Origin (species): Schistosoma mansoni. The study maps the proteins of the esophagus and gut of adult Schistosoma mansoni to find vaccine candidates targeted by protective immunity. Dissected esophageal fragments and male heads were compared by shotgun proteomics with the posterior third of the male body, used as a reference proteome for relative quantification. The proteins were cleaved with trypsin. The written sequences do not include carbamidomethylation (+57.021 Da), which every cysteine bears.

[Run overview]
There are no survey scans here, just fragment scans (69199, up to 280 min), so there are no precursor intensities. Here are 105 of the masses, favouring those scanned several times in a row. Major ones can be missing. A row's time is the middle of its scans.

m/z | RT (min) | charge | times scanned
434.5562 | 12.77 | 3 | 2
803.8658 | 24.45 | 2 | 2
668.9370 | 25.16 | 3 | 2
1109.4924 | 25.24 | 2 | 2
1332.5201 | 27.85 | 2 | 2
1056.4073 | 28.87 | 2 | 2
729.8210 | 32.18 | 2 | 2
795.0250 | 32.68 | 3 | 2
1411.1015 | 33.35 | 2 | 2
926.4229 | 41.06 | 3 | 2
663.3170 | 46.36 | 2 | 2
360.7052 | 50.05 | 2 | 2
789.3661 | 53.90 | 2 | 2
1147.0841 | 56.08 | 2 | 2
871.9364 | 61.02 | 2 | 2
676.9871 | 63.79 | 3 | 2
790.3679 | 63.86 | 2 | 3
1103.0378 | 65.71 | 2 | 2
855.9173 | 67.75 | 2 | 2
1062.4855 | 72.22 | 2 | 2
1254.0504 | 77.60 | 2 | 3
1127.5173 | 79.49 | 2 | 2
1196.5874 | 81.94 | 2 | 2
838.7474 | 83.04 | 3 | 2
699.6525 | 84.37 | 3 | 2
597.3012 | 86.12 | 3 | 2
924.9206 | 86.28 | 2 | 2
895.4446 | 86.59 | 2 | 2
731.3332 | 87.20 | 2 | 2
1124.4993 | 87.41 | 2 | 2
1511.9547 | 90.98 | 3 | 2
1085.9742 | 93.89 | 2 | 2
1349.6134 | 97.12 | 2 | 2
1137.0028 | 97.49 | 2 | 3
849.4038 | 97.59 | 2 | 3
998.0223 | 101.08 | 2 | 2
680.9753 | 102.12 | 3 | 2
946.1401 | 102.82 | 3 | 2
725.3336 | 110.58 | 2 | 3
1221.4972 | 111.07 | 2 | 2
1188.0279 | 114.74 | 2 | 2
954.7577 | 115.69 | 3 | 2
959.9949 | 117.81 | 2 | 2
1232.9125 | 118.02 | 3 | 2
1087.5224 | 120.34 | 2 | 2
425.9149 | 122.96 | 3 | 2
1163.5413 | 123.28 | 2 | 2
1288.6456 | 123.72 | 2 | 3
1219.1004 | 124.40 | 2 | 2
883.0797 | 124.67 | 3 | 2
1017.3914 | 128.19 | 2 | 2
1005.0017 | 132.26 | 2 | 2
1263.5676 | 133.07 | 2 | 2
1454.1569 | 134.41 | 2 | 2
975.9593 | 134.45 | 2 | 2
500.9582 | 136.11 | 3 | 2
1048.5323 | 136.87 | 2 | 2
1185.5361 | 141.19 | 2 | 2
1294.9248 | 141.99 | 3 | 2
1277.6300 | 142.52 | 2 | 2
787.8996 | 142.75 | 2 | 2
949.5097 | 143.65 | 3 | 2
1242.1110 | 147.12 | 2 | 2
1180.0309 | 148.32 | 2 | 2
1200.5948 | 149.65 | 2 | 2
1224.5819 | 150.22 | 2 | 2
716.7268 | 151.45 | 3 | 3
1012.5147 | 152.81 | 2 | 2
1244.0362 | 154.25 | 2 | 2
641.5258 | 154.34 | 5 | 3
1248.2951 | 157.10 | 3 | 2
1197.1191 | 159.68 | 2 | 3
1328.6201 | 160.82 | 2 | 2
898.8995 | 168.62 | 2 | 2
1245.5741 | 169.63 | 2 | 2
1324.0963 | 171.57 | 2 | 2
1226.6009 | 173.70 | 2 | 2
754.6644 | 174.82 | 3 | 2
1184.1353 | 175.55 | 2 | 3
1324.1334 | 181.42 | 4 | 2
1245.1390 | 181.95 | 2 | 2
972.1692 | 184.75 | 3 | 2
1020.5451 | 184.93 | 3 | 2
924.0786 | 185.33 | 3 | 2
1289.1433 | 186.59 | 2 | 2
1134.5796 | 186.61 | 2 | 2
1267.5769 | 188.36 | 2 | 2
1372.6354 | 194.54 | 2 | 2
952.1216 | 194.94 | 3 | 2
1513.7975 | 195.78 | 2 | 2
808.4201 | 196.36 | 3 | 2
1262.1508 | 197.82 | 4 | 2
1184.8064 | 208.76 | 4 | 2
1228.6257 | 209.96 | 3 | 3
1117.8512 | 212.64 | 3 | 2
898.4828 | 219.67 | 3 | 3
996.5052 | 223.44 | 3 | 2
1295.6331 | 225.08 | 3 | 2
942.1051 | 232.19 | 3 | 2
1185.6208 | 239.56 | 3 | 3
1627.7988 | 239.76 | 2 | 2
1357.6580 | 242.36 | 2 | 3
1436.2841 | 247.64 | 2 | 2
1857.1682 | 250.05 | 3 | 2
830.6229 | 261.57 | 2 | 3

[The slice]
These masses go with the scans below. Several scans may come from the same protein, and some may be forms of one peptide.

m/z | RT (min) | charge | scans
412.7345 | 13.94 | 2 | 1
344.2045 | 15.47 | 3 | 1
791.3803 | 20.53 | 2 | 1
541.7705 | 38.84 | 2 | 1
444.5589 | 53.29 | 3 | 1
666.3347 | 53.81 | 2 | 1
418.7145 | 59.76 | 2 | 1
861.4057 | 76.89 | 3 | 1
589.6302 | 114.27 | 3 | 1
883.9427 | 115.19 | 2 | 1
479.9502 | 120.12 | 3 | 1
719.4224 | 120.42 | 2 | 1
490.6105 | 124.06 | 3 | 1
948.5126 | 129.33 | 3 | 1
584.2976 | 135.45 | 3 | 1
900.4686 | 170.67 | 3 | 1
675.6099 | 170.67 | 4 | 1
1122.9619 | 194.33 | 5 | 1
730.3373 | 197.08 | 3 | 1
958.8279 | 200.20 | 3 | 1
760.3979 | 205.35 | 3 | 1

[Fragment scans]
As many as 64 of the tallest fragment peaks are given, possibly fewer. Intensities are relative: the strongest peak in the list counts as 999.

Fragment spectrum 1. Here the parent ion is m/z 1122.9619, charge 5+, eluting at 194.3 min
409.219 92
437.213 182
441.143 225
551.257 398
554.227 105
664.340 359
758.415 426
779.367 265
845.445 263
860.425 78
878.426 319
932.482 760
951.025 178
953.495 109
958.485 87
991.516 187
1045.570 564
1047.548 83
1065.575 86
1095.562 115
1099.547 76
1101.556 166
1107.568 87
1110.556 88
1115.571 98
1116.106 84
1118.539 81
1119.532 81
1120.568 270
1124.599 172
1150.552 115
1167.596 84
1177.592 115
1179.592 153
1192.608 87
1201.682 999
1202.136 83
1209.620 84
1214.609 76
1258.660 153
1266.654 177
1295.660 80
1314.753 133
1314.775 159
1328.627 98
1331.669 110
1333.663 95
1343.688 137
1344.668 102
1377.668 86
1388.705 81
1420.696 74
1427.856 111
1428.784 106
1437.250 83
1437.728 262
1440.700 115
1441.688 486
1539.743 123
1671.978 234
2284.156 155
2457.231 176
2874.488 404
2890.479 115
Fragment annotation: none made
Proposed sequence: no confident match

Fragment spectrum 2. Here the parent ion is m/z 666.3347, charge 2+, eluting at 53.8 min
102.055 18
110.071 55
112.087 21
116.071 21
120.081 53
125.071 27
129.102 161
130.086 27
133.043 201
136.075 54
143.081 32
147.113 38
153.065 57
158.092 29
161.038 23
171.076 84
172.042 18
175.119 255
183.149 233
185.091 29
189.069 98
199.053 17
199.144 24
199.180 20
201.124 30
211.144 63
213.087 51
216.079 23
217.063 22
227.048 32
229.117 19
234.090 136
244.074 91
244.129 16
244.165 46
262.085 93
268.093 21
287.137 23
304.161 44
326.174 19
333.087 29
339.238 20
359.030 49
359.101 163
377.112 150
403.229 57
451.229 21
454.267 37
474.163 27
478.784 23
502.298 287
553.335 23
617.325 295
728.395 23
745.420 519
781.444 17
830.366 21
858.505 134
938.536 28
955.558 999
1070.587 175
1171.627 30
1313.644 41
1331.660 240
Fragment annotation:
102.055 → imm E
112.087 → imm R-NH3
133.043 → a1+
158.092 → y1-NH3+
175.119 → y1+
183.149 → int(PI-CO)
185.091 → int(DP-CO)
199.144 → int(VV)
201.124 → int(VE-CO)
211.144 → int(PI)
213.087 → int(DP)
229.117 → int(VE)
234.090 → a2+
244.074 → b2-H2O+
244.129 → int(KD)
262.085 → b2+
287.137 → y2-NH3+
304.161 → y2+
326.174 → int(DPI)
339.238 → int(PIK)
359.101 → b3-H2O+
377.112 → b3+
403.229 → y3+
454.267 → int(DPIK)
474.163 → b4+
502.298 → y4+
553.335 → int(PIKDV)
617.325 → y5+
728.395 → y6-NH3+
745.420 → y6+
830.366 → b7+
858.505 → y7+
938.536 → y8-NH3+
955.558 → y8+
1070.587 → y9+
1171.627 → y10+
1331.660 → p+
Proposed sequence: CTDPIKDVVER (confidence 99%)
Protein: Hypothetical Schistosoma spp. protein UPF0506 (G4VLW5)

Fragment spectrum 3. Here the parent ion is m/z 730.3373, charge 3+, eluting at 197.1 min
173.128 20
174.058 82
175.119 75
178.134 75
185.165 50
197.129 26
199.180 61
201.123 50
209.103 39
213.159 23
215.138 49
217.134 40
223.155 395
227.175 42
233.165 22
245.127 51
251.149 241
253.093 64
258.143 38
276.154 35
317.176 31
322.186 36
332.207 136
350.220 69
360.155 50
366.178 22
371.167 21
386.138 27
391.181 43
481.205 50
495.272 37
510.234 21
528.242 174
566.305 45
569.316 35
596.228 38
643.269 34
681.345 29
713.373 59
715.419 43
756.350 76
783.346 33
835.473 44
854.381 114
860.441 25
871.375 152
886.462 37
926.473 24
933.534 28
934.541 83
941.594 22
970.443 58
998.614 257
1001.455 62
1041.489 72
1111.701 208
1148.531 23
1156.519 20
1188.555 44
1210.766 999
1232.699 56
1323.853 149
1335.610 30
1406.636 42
Fragment annotation:
174.058 → b1+
258.143 → y2-H2O+
276.154 → y2+
322.186 → int(LHA)
360.155 → int(DPF)
366.178 → int(AFF)
386.138 → b3+
391.181 → y3+
481.205 → int(DLDH)
495.272 → int(PFLH)
510.234 → y4-H2O+
528.242 → y4+
566.305 → int(PFLHA)
643.269 → y5+
713.373 → int(PFLHAF)
756.350 → y6+
783.346 → b6+
854.381 → b7+
871.375 → y7+
970.443 → y8+
1001.455 → b8+
1041.489 → y9+
1148.531 → b9+
1188.555 → y10+
1335.610 → y11+
1406.636 → y12+
Proposed sequence: (ac)-MDPFLHAFFAVDLDHDEK (confidence 99%)
Protein: Tegumental antigen (SmTAL11, G4VA28)
Another precursor seems to contribute: HIVLGLIWQLIR (2+), giving y1+ 175.119, b2+ 251.149, b3+ 350.220, y5+ 715.419, y7+ 941.594, y8+ 998.614, y9+ 1111.701, y10+ 1210.766, y11+ 1323.853

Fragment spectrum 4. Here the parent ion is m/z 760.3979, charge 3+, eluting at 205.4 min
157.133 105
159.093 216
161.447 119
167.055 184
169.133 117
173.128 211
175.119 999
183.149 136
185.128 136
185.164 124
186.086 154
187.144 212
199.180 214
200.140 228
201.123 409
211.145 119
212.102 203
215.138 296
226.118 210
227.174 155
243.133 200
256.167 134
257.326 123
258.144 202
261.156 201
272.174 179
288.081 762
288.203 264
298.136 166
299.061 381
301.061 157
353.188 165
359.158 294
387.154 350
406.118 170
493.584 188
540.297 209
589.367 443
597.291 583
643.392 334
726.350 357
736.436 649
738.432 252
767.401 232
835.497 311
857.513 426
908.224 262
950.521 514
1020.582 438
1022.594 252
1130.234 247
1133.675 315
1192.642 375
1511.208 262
Fragment annotation:
175.119 → y1+
288.203 → y2+
540.297 → y9++
589.367 → y5+
597.291 → b5+
736.436 → y6+
835.497 → y7+
950.521 → y8+
1192.642 → y10+
Proposed sequence: DRDPIQM(ox)TILEDVFSTIIR with an M+1 precursor (confidence 90%) or DRDPIQ(deam)M(ox)TILEDVFSTIIR (confidence 10%)
The 1 Da shift has two readings: isotope or deamidation.
Protein: histidine--tRNA ligase (A0A3Q0KDC5)

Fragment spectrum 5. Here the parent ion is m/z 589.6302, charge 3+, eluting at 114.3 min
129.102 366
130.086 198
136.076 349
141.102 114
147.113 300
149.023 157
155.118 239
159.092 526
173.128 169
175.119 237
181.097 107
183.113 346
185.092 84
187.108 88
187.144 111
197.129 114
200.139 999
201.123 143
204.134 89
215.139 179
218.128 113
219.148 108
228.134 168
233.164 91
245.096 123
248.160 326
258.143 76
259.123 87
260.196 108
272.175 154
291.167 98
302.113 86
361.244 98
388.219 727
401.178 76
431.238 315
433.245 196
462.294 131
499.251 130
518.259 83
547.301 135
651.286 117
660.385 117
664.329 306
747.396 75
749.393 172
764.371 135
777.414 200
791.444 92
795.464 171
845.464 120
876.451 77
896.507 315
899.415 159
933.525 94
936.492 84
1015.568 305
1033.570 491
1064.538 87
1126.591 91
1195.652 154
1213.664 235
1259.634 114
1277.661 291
Fragment annotation:
129.102 → y1-H2O+
130.086 → y1-NH3+
136.076 → imm Y
147.113 → y1+
200.139 → a2+
228.134 → b2+
248.160 → y2+
361.244 → y3+
462.294 → y4+
795.464 → y7+
896.507 → y8+
1033.570 → y9+
1213.664 → y11-CH4SO+
1259.634 → y11-H2O+
1277.661 → y11+
Proposed sequence: NLFDPM(ox)HTGYITLTK (confidence 99%)
Protein: Tegumental antigen (SmTAL11, G4VA28)

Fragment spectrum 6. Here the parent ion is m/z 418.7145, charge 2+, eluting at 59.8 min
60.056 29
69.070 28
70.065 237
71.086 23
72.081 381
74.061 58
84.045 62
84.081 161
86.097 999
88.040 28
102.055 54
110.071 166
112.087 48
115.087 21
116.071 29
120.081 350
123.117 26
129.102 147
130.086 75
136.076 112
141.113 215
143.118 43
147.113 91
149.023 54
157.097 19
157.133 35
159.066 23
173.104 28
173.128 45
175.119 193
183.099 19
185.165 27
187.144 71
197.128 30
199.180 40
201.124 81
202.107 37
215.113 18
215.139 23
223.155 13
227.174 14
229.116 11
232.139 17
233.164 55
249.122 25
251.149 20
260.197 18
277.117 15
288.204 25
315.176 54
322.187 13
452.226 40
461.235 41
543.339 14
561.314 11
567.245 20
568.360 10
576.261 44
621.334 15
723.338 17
Fragment annotation:
84.045 → imm E-H2O
84.081 → imm K-NH3
86.097 → imm L/I
88.040 → imm D
102.055 → imm E
120.081 → imm F
129.102 → y1-H2O+
130.086 → y1-NH3+
147.113 → y1+
233.164 → a2+
461.235 → b4+
576.261 → b5+
723.338 → y7+
Proposed sequence: LFAEDGGK (confidence 60%)
Protein: Kin17_mid domain-containing protein (A0A5K4EB25), if the peptide is right

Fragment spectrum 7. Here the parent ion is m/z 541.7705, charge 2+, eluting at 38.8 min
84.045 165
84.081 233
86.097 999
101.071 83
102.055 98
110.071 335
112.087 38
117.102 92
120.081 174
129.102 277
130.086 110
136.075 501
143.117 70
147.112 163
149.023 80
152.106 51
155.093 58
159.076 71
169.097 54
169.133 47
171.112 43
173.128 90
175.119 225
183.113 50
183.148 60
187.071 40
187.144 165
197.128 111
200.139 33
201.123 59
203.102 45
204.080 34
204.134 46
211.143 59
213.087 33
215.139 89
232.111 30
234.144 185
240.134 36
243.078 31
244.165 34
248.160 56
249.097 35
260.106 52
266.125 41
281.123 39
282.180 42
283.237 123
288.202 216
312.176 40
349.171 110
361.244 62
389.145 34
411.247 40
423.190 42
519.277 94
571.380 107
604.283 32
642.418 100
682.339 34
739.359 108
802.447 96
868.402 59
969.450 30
Fragment annotation:
84.045 → imm E-H2O
84.081 → imm K-NH3
86.097 → imm L/I
102.055 → imm E
129.102 → y1-H2O+
130.086 → y1-NH3+
136.075 → imm Y
143.117 → int(GI-CO)
147.112 → y1+
159.076 → int(EG-CO)
171.112 → int(GI)
187.071 → int(EG)
187.144 → a2+
197.128 → b2-H2O+
215.139 → b2+
234.144 → y2+
349.171 → y3+
519.277 → y5+
682.339 → y6+
739.359 → y7+
868.402 → y8+
969.450 → y9+
Proposed sequence: LTEGYGIDSK (confidence 99%)
Protein: Putative beta-1,4-galactosyltransferase (G4VJK6)

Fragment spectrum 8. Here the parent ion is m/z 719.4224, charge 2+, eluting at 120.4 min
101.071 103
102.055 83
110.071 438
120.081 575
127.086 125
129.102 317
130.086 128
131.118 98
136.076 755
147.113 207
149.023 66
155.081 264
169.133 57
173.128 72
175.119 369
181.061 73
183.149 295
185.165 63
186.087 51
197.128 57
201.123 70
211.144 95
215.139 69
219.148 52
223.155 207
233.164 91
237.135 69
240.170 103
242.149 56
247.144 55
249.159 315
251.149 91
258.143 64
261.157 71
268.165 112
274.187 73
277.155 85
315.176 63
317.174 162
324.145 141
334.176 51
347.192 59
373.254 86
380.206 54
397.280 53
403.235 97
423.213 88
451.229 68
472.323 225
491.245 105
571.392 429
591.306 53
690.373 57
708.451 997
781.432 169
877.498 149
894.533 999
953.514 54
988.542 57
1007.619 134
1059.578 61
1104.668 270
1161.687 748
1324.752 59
Fragment annotation:
110.071 → imm H
127.086 → int(GP-CO)
136.076 → imm Y
155.081 → int(GP)
175.119 → y1+
183.149 → int(PI-CO)
211.144 → int(PI)
237.135 → int(HV)
249.159 → a2+
268.165 → int(GPI)
274.187 → y2+
277.155 → b2+
324.145 → int(WH)
334.176 → b3+
373.254 → y3+
397.280 → int(VVVV)
423.213 → int(WHV)
472.323 → y4+
571.392 → y5+
708.451 → y6+
877.498 → y7-NH3+
894.533 → y7+
1007.619 → y8+
1104.668 → y9+
1161.687 → y10+
1324.752 → y11+
Proposed sequence: IYGPIWHVVVVR (confidence 99%)
Protein: Tegumental antigen (SmTAL11, G4VA28)

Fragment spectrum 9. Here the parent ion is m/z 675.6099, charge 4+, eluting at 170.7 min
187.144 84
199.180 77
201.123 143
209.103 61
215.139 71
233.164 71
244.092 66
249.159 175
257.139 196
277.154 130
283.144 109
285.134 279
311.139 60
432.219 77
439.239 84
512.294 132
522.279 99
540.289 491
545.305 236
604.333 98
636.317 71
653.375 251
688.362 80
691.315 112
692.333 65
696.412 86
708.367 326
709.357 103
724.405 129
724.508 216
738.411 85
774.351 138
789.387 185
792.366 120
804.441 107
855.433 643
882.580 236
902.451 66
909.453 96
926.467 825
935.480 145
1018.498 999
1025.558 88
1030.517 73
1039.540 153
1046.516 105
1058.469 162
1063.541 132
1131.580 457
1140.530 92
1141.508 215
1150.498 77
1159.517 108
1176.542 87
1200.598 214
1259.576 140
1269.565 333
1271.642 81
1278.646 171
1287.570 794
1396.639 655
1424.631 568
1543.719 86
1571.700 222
Fragment annotation:
439.239 → b4+
512.294 → a5+
522.279 → b5-H2O+
540.289 → b5+
604.333 → y5+
636.317 → y11++
653.375 → b6+
696.412 → a7+
724.405 → b7+
804.441 → y7+
909.453 → b9-NH3+
926.467 → b9+
935.480 → y8+
1039.540 → b10+
1046.516 → y9-NH3+
1063.541 → y9+
1200.598 → y10+
1271.642 → y11+
Proposed sequence: RPANTLASDIYIIAHQMSITDQIK (confidence 99%)
Protein: Tegumental antigen (SmTAL11, G4VA28)

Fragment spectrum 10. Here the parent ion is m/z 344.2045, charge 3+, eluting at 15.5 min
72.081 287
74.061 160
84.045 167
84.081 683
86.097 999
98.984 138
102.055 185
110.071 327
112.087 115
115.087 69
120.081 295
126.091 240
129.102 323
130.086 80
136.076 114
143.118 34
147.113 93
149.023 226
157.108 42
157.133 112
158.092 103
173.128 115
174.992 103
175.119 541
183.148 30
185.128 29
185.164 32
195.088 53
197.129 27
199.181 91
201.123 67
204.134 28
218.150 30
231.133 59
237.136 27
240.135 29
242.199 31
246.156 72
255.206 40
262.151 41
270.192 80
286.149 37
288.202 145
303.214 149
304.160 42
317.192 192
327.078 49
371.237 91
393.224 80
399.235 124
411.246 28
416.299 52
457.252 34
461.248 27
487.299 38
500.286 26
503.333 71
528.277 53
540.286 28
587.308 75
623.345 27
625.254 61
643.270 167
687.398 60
Fragment annotation:
84.045 → imm E-H2O
84.081 → imm K-NH3
86.097 → imm L/I
102.055 → imm E
112.087 → imm R-NH3
157.108 → y1-H2O+
158.092 → y1-NH3+
175.119 → y1+
242.199 → a2+
270.192 → b2+
303.214 → y2+
371.237 → a3+
399.235 → b3+
416.299 → y3+
500.286 → a4+
503.333 → y4+
528.277 → b4+
Proposed sequence: RLEESLKR (confidence 99%)
Protein: ATP synthase F1 subunit epsilon (G4VN13)

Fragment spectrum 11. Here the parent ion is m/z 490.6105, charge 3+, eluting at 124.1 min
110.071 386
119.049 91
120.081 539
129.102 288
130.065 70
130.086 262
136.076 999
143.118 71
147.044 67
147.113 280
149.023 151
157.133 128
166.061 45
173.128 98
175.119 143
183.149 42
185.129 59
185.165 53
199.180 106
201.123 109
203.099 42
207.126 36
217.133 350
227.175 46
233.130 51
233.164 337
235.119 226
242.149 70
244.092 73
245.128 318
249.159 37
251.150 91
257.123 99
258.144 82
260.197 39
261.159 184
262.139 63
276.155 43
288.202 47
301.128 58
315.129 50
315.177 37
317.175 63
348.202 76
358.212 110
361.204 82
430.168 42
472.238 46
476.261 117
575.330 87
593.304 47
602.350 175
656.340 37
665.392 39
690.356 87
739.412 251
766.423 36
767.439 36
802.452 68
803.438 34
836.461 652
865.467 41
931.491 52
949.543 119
Fragment annotation:
110.071 → imm H
120.081 → imm F
129.102 → y1-H2O+
130.086 → y1-NH3+
136.076 → imm Y
147.113 → y1+
199.180 → int(IL-CO)
207.126 → int(PH-CO)
217.133 → int(PF-CO)
227.175 → int(IL)
233.130 → a2+
233.164 → int(FI-CO)
235.119 → int(PH)
242.149 → int(LQ)
245.128 → int(PF)
251.150 → int(HL)
261.159 → int(FI)
262.139 → y2+
348.202 → int(LPH)
358.212 → int(PFI)
361.204 → y3+
472.238 → y4-NH3+
476.261 → int(PHLQ)
575.330 → int(PHLQV)
602.350 → y5+
690.356 → int(PHLQVD)
739.412 → y6+
836.461 → y7+
949.543 → y8+
Proposed sequence: YPFILPHLQVDK (confidence 99%)
Protein: Putative beta-1,4-galactosyltransferase (G4VJK6)

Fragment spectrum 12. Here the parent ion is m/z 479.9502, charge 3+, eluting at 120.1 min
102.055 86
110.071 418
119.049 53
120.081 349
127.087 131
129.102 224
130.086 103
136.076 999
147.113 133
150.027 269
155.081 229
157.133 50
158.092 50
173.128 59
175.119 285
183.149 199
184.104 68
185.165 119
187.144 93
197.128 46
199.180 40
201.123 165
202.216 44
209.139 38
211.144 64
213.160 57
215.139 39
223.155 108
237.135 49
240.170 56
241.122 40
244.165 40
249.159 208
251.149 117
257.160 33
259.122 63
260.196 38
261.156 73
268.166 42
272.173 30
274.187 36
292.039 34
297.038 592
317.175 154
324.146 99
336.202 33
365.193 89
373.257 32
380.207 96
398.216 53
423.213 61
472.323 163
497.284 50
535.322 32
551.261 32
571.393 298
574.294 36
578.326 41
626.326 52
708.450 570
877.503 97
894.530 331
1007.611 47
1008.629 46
Same neutral mass as scan 8, in a different charge state and at about the same time. Shared peaks include that scan's y1+, y2+, y3+, y4+, y5+, y6+, y7+ and y8+.
Fragment annotation:
110.071 → imm H
127.087 → int(GP-CO)
136.076 → imm Y
155.081 → int(GP)
158.092 → y1-NH3+
175.119 → y1+
183.149 → int(PI-CO)
209.139 → int(HV-CO)
211.144 → int(PI)
237.135 → int(HV)
249.159 → a2+
257.160 → y2-NH3+
268.166 → int(GPI)
274.187 → y2+
324.146 → int(WH)
336.202 → int(HVV)
373.257 → y3+
423.213 → int(WHV)
472.323 → y4+
571.393 → y5+
708.450 → y6+
877.503 → y7-NH3+
894.530 → y7+
1007.611 → y8+
Proposed sequence: IYGPIWHVVVVR (confidence 99%)
Protein: Tegumental antigen (SmTAL11, G4VA28)

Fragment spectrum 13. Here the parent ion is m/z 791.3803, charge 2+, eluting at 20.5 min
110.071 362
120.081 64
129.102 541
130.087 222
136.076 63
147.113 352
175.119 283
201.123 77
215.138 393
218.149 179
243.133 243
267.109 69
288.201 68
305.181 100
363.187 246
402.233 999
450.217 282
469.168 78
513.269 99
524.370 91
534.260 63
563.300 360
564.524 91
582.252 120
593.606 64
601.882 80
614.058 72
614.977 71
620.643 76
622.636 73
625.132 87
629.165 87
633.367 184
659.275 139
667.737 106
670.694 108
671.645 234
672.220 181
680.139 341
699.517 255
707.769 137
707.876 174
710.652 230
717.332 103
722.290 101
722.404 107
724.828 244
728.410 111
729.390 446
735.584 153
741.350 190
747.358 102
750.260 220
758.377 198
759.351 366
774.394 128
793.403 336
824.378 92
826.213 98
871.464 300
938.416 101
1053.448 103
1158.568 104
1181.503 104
Fragment annotation:
110.071 → imm H
129.102 → y1-H2O+
130.087 → y1-NH3+
147.113 → y1+
201.123 → y2-NH3+
215.138 → a2+
218.149 → y2+
243.133 → b2+
305.181 → y3+
402.233 → y4+
469.168 → int(SDEH)
513.269 → y5-NH3+
582.252 → b10-NH3++
741.350 → y7-NH3+
758.377 → y7+
824.378 → b7+
871.464 → y8+
938.416 → b8+
Proposed sequence: LESDEHLNNQPSAK (confidence 98%)
Protein: histidine--tRNA ligase (A0A3Q0KDC5)

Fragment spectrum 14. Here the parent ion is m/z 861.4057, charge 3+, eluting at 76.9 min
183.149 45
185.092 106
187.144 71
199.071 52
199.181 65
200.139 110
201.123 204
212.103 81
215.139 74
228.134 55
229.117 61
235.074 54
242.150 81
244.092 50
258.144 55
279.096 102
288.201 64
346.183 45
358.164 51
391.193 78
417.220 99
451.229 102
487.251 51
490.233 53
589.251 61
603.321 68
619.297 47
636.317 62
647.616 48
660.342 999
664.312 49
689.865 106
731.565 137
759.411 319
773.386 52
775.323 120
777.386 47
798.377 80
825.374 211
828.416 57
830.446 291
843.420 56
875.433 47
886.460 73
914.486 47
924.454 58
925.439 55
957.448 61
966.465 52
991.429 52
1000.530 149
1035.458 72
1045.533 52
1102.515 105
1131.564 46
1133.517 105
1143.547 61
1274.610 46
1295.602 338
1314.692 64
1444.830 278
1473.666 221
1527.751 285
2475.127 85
Fragment annotation:
200.139 → b2+
228.134 → int(AVG)
258.144 → int(SVA)
346.183 → y4+
417.220 → y5+
603.321 → y7+
660.342 → y8+
759.411 → y9+
828.416 → b7+
830.446 → y10+
957.448 → b8+
1143.547 → b10+
Proposed sequence: AKEQLEEESVTSGESM(ox)AVGSVAGGGR with an M+1 precursor (confidence 90%)
Protein: histidine--tRNA ligase (A0A3Q0KDC5)

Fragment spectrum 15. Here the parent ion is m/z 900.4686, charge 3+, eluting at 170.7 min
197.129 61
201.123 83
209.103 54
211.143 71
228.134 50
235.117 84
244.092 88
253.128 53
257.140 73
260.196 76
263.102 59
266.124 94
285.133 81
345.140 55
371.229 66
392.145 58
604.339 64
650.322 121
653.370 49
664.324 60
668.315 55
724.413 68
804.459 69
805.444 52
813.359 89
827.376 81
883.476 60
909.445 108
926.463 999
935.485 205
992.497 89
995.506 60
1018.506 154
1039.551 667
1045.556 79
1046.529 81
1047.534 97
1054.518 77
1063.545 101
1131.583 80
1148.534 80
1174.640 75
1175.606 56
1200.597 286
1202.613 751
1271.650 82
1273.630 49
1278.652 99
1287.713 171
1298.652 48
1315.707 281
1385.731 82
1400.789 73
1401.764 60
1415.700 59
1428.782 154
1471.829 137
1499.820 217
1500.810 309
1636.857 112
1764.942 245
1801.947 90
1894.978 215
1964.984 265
Same neutral mass as scan 9, at another charge and at about the same time. Shared peaks include that scan's b9+, b10+, y5+, y7+, y8+, y9+, y10+ and y11+.
Fragment annotation:
201.123 → int(SI)
209.103 → int(AH)
244.092 → int(DQ)
260.196 → y2+
266.124 → int(HQ)
345.140 → int(TDQ)
371.229 → y3-NH3+
604.339 → y5+
653.370 → b6+
724.413 → b7+
804.459 → y7+
909.445 → b9-NH3+
926.463 → b9+
935.485 → y8+
1039.551 → b10+
1046.529 → y9-NH3+
1047.534 → y9-NH3+ isotope
1063.545 → y9+
1200.597 → y10+
1202.613 → b11+
1271.650 → y11+
1298.652 → b12-NH3+
1315.707 → b12+
1400.789 → a13+
1428.782 → b13+
1471.829 → a14+
1499.820 → b14+
1636.857 → b15+
1764.942 → b16+
1964.984 → b18-H2O+
Proposed sequence: RPANTLASDIYIIAHQMSITDQIK (confidence 90%)
Protein: Tegumental antigen (SmTAL11, G4VA28)

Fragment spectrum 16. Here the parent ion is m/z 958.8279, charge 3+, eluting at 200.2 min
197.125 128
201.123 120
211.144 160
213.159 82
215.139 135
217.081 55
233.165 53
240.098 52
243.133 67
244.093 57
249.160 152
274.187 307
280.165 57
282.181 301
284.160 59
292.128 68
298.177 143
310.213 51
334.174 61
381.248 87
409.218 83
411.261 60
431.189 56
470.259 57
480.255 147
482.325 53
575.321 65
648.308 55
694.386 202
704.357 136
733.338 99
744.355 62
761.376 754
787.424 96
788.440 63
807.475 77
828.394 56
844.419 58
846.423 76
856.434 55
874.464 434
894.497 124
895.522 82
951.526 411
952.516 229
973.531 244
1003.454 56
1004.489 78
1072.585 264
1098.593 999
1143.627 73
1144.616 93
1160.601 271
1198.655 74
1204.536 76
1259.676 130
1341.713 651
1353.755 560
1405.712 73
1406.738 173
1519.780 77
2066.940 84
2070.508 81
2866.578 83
Fragment annotation:
282.181 → int(PLA)
381.248 → int(GIPL)
470.259 → b4+
575.321 → y5+
694.386 → b6-NH3+
704.357 → y6+
744.355 → y7-NH3+
761.376 → y7+
874.464 → b7+
973.531 → y9+
1072.585 → y10+
1143.627 → y11+
1353.755 → y13+
Proposed sequence: LLDQLQYCESTGIPLAVVLGESELAR (confidence 90%)
Protein: histidine--tRNA ligase (A0A3Q0KDC5)

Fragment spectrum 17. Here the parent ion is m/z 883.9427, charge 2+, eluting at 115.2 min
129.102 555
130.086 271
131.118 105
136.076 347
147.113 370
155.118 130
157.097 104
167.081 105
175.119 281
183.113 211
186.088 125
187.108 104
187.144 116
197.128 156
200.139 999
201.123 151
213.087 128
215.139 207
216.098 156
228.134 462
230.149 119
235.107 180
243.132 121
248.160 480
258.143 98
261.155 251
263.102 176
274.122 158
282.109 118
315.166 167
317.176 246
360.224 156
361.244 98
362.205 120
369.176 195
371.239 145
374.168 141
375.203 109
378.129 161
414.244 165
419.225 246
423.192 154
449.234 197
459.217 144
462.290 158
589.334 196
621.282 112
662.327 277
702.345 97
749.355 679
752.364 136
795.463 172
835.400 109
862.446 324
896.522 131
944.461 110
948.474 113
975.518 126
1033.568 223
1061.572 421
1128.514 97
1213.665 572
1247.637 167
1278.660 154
Same neutral mass as scan 5, at another charge. The peaks in common include that scan's b2+, y1+, y2+, y3+, y4+, y7+ and y9+.
Fragment annotation:
129.102 → y1-H2O+
130.086 → y1-NH3+
136.076 → imm Y
147.113 → y1+
200.139 → a2+
228.134 → b2+
230.149 → y2-H2O+
248.160 → y2+
361.244 → y3+
375.203 → b3+
462.290 → y4+
795.463 → y7+
1033.568 → y9+
1128.514 → b10-CH4SO+
Proposed sequence: NLFDPM(ox)HTGYITLTK (confidence 99%)
Protein: Tegumental antigen (SmTAL11, G4VA28)

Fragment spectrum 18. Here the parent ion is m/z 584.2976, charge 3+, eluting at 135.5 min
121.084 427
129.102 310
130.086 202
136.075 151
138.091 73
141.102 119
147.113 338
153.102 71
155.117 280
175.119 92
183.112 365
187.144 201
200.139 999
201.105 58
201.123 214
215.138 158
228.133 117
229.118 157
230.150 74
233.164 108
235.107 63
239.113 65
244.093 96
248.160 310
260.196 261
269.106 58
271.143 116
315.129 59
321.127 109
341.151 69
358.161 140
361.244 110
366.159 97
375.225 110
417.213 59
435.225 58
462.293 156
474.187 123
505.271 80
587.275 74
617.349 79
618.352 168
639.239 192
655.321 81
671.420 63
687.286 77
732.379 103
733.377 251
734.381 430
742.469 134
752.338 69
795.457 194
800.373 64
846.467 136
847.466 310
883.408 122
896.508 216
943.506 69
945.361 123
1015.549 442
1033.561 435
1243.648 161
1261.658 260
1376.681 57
Against scan 5, the neutral mass is about 16.00 Da lighter. Recurring here: that scan's b2+, y1+, y2+, y3+, y4+, y7+, y8+ and y9+. Moved by the same mass: that scan's y11+ to 1261.658.
Fragment annotation:
129.102 → y1-H2O+
130.086 → y1-NH3+
136.075 → imm Y
147.113 → y1+
200.139 → a2+
228.133 → b2+
230.150 → y2-H2O+
248.160 → y2+
361.244 → y3+
366.159 → int(PMH)
435.225 → int(TGYI)
462.293 → y4+
587.275 → b5+
687.286 → int(PMHTGY)
795.457 → y7+
896.508 → y8+
1015.549 → y9-H2O+
1033.561 → y9+
1243.648 → y11-H2O+
1261.658 → y11+
1376.681 → y12+
Proposed sequence: NLFDPMHTGYITLTK (confidence 99%)
Protein: Tegumental antigen (SmTAL11, G4VA28)

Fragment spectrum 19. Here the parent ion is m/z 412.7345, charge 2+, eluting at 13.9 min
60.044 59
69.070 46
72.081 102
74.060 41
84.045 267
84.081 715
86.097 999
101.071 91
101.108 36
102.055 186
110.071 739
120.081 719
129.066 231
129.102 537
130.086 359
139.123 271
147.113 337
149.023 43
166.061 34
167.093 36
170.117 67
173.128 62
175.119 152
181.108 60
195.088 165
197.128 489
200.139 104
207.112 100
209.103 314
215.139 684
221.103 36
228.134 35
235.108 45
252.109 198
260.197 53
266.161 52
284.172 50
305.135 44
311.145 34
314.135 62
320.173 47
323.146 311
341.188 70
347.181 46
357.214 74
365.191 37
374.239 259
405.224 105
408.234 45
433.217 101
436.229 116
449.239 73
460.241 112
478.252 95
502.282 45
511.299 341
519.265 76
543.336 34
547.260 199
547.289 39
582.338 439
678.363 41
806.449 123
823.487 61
Fragment annotation:
84.045 → imm E-H2O
84.081 → imm K-NH3
86.097 → imm L/I
101.108 → imm K
102.055 → a1+
110.071 → imm H
129.102 → y1-H2O+
130.086 → y1-NH3+
147.113 → y1+
181.108 → int(AH-CO)
200.139 → int(NL-CO)
209.103 → int(AH)
215.139 → a2+
228.134 → int(NL)
252.109 → int(HN)
260.197 → y2+
323.146 → int(AHN)
357.214 → y3-NH3+
365.191 → int(HNL)
374.239 → y3+
433.217 → b4-H2O+
436.229 → int(IAHN)
511.299 → y4+
547.260 → b5-H2O+
582.338 → y5+
678.363 → b6+
Proposed sequence: EIAHNLK (confidence 95%)
Protein: Tegumental antigen (SmTAL11, G4VA28)

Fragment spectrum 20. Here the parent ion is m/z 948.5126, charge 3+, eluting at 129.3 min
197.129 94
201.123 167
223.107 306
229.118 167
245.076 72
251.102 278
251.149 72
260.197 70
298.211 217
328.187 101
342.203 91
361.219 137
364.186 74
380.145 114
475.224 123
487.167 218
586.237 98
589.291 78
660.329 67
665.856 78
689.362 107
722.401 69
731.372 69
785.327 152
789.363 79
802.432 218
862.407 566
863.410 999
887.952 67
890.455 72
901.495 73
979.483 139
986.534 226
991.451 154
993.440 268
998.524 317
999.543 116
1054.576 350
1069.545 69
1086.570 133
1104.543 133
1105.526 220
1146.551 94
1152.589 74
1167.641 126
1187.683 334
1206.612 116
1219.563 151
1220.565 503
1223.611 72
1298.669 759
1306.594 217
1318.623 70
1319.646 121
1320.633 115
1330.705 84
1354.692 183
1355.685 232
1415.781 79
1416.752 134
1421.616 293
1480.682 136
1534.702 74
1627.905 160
Fragment annotation:
260.197 → y2+
665.856 → b12++
722.401 → b13++
1054.576 → b10+
1152.589 → y10-CH4SO+
1167.641 → b11+
1330.705 → b12+
1627.905 → b15+
Proposed sequence: KRPANTLASDIYIIAHQM(ox)SITDQIK (confidence 90%)
Protein: Tegumental antigen (SmTAL11, G4VA28)
Another precursor seems to contribute: DLLM(ox)SMGSAAPSAVAAPTSAPVAAAAGGGAEK (3+), giving b2+ 229.118, b3+ 342.203, y7+ 589.291, y8+ 660.329, b10+ 993.440, y12+ 998.524, y16+ 1354.692

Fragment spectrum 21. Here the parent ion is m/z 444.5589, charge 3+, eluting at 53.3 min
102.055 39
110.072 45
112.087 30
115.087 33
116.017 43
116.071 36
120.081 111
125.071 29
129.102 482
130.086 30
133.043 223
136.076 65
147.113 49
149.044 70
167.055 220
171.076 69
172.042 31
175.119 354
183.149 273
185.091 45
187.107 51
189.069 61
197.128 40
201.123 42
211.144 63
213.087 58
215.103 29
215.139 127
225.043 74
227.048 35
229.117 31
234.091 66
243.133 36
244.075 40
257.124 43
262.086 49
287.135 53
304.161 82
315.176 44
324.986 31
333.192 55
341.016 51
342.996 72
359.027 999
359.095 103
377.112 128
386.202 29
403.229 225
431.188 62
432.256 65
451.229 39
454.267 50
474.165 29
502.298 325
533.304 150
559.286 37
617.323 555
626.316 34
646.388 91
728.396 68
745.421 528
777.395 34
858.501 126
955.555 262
Same neutral mass as scan 2, at another charge. The peaks in common include that scan's y1+, y2+, y3+, y4+, y5+, y6+, y7+ and y8+.
Fragment annotation:
102.055 → imm E
112.087 → imm R-NH3
133.043 → a1+
175.119 → y1+
183.149 → int(PI-CO)
185.091 → int(DP-CO)
187.107 → int(DV-CO)
201.123 → int(VE-CO)
211.144 → int(PI)
213.087 → int(DP)
215.103 → int(DV)
229.117 → int(VE)
234.091 → a2+
244.075 → b2-H2O+
262.086 → b2+
287.135 → y2-NH3+
304.161 → y2+
377.112 → b3+
386.202 → y3-NH3+
403.229 → y3+
454.267 → int(DPIK)
474.165 → b4+
502.298 → y4+
617.323 → y5+
728.396 → y6-NH3+
745.421 → y6+
858.501 → y7+
955.555 → y8+
Proposed sequence: CTDPIKDVVER (confidence 99%)
Protein: Hypothetical Schistosoma spp. protein UPF0506 (G4VLW5)

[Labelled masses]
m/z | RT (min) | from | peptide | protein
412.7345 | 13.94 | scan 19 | EIAHNLK | SmTAL11
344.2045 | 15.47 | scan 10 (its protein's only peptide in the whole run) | RLEESLKR | ATP synthase F1 subunit epsilon (G4VN13) (rests on one peptide)
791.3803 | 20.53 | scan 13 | LESDEHLNNQPSAK | histidine--tRNA ligase (A0A3Q0KDC5)
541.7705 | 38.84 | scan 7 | LTEGYGIDSK | Putative beta-1,4-galactosyltransferase (G4VJK6)
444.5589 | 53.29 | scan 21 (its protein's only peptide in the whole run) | CTDPIKDVVER | Hypothetical Schistosoma spp. protein UPF0506 (G4VLW5) (rests on one peptide)
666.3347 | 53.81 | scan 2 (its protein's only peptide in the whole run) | CTDPIKDVVER | Hypothetical Schistosoma spp. protein UPF0506 (G4VLW5) (rests on one peptide)
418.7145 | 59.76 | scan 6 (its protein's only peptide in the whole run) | LFAEDGGK (uncertain) | Kin17_mid domain-containing protein (A0A5K4EB25), if the peptide is right (rests on one peptide)
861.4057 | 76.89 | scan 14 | AKEQLEEESVTSGESM(ox)AVGSVAGGGR with an M+1 precursor | histidine--tRNA ligase (A0A3Q0KDC5)
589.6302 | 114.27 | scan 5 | NLFDPM(ox)HTGYITLTK | SmTAL11
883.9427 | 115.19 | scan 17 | NLFDPM(ox)HTGYITLTK | SmTAL11
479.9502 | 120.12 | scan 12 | IYGPIWHVVVVR | SmTAL11
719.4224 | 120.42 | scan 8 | IYGPIWHVVVVR | SmTAL11
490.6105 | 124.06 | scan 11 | YPFILPHLQVDK | Putative beta-1,4-galactosyltransferase (G4VJK6)
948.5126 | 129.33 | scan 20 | KRPANTLASDIYIIAHQM(ox)SITDQIK | SmTAL11
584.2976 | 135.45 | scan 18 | NLFDPMHTGYITLTK | SmTAL11
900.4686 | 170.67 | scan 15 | RPANTLASDIYIIAHQMSITDQIK | SmTAL11
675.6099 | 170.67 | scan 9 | RPANTLASDIYIIAHQMSITDQIK | SmTAL11
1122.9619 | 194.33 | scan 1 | unknown | -
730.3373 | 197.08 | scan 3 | (ac)-MDPFLHAFFAVDLDHDEK | SmTAL11
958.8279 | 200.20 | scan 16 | LLDQLQYCESTGIPLAVVLGESELAR | histidine--tRNA ligase (A0A3Q0KDC5)
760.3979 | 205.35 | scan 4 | DRDPIQM(ox)TILEDVFSTIIR with an M+1 precursor | histidine--tRNA ligase (A0A3Q0KDC5)

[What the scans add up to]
- Scans 3, 5, 8, 9, 12, 15, 17, 18, 19 and 20: 6 peptides of Tegumental antigen (SmTAL11, G4VA28). These scans cover residues 1-18, 43-57, 78-102, 121-127 and 133-144 of its 180 residues.
- Scans 4, 13, 14 and 16: 4 peptides of histidine--tRNA ligase (A0A3Q0KDC5). These scans cover residues 48-66, 267-280, 362-387 and 476-501 of its 536 residues.
- Scans 7 and 11: 2 peptides of Putative beta-1,4-galactosyltransferase (G4VJK6). These scans cover residues 29-38 and 89-100 of its 182 residues.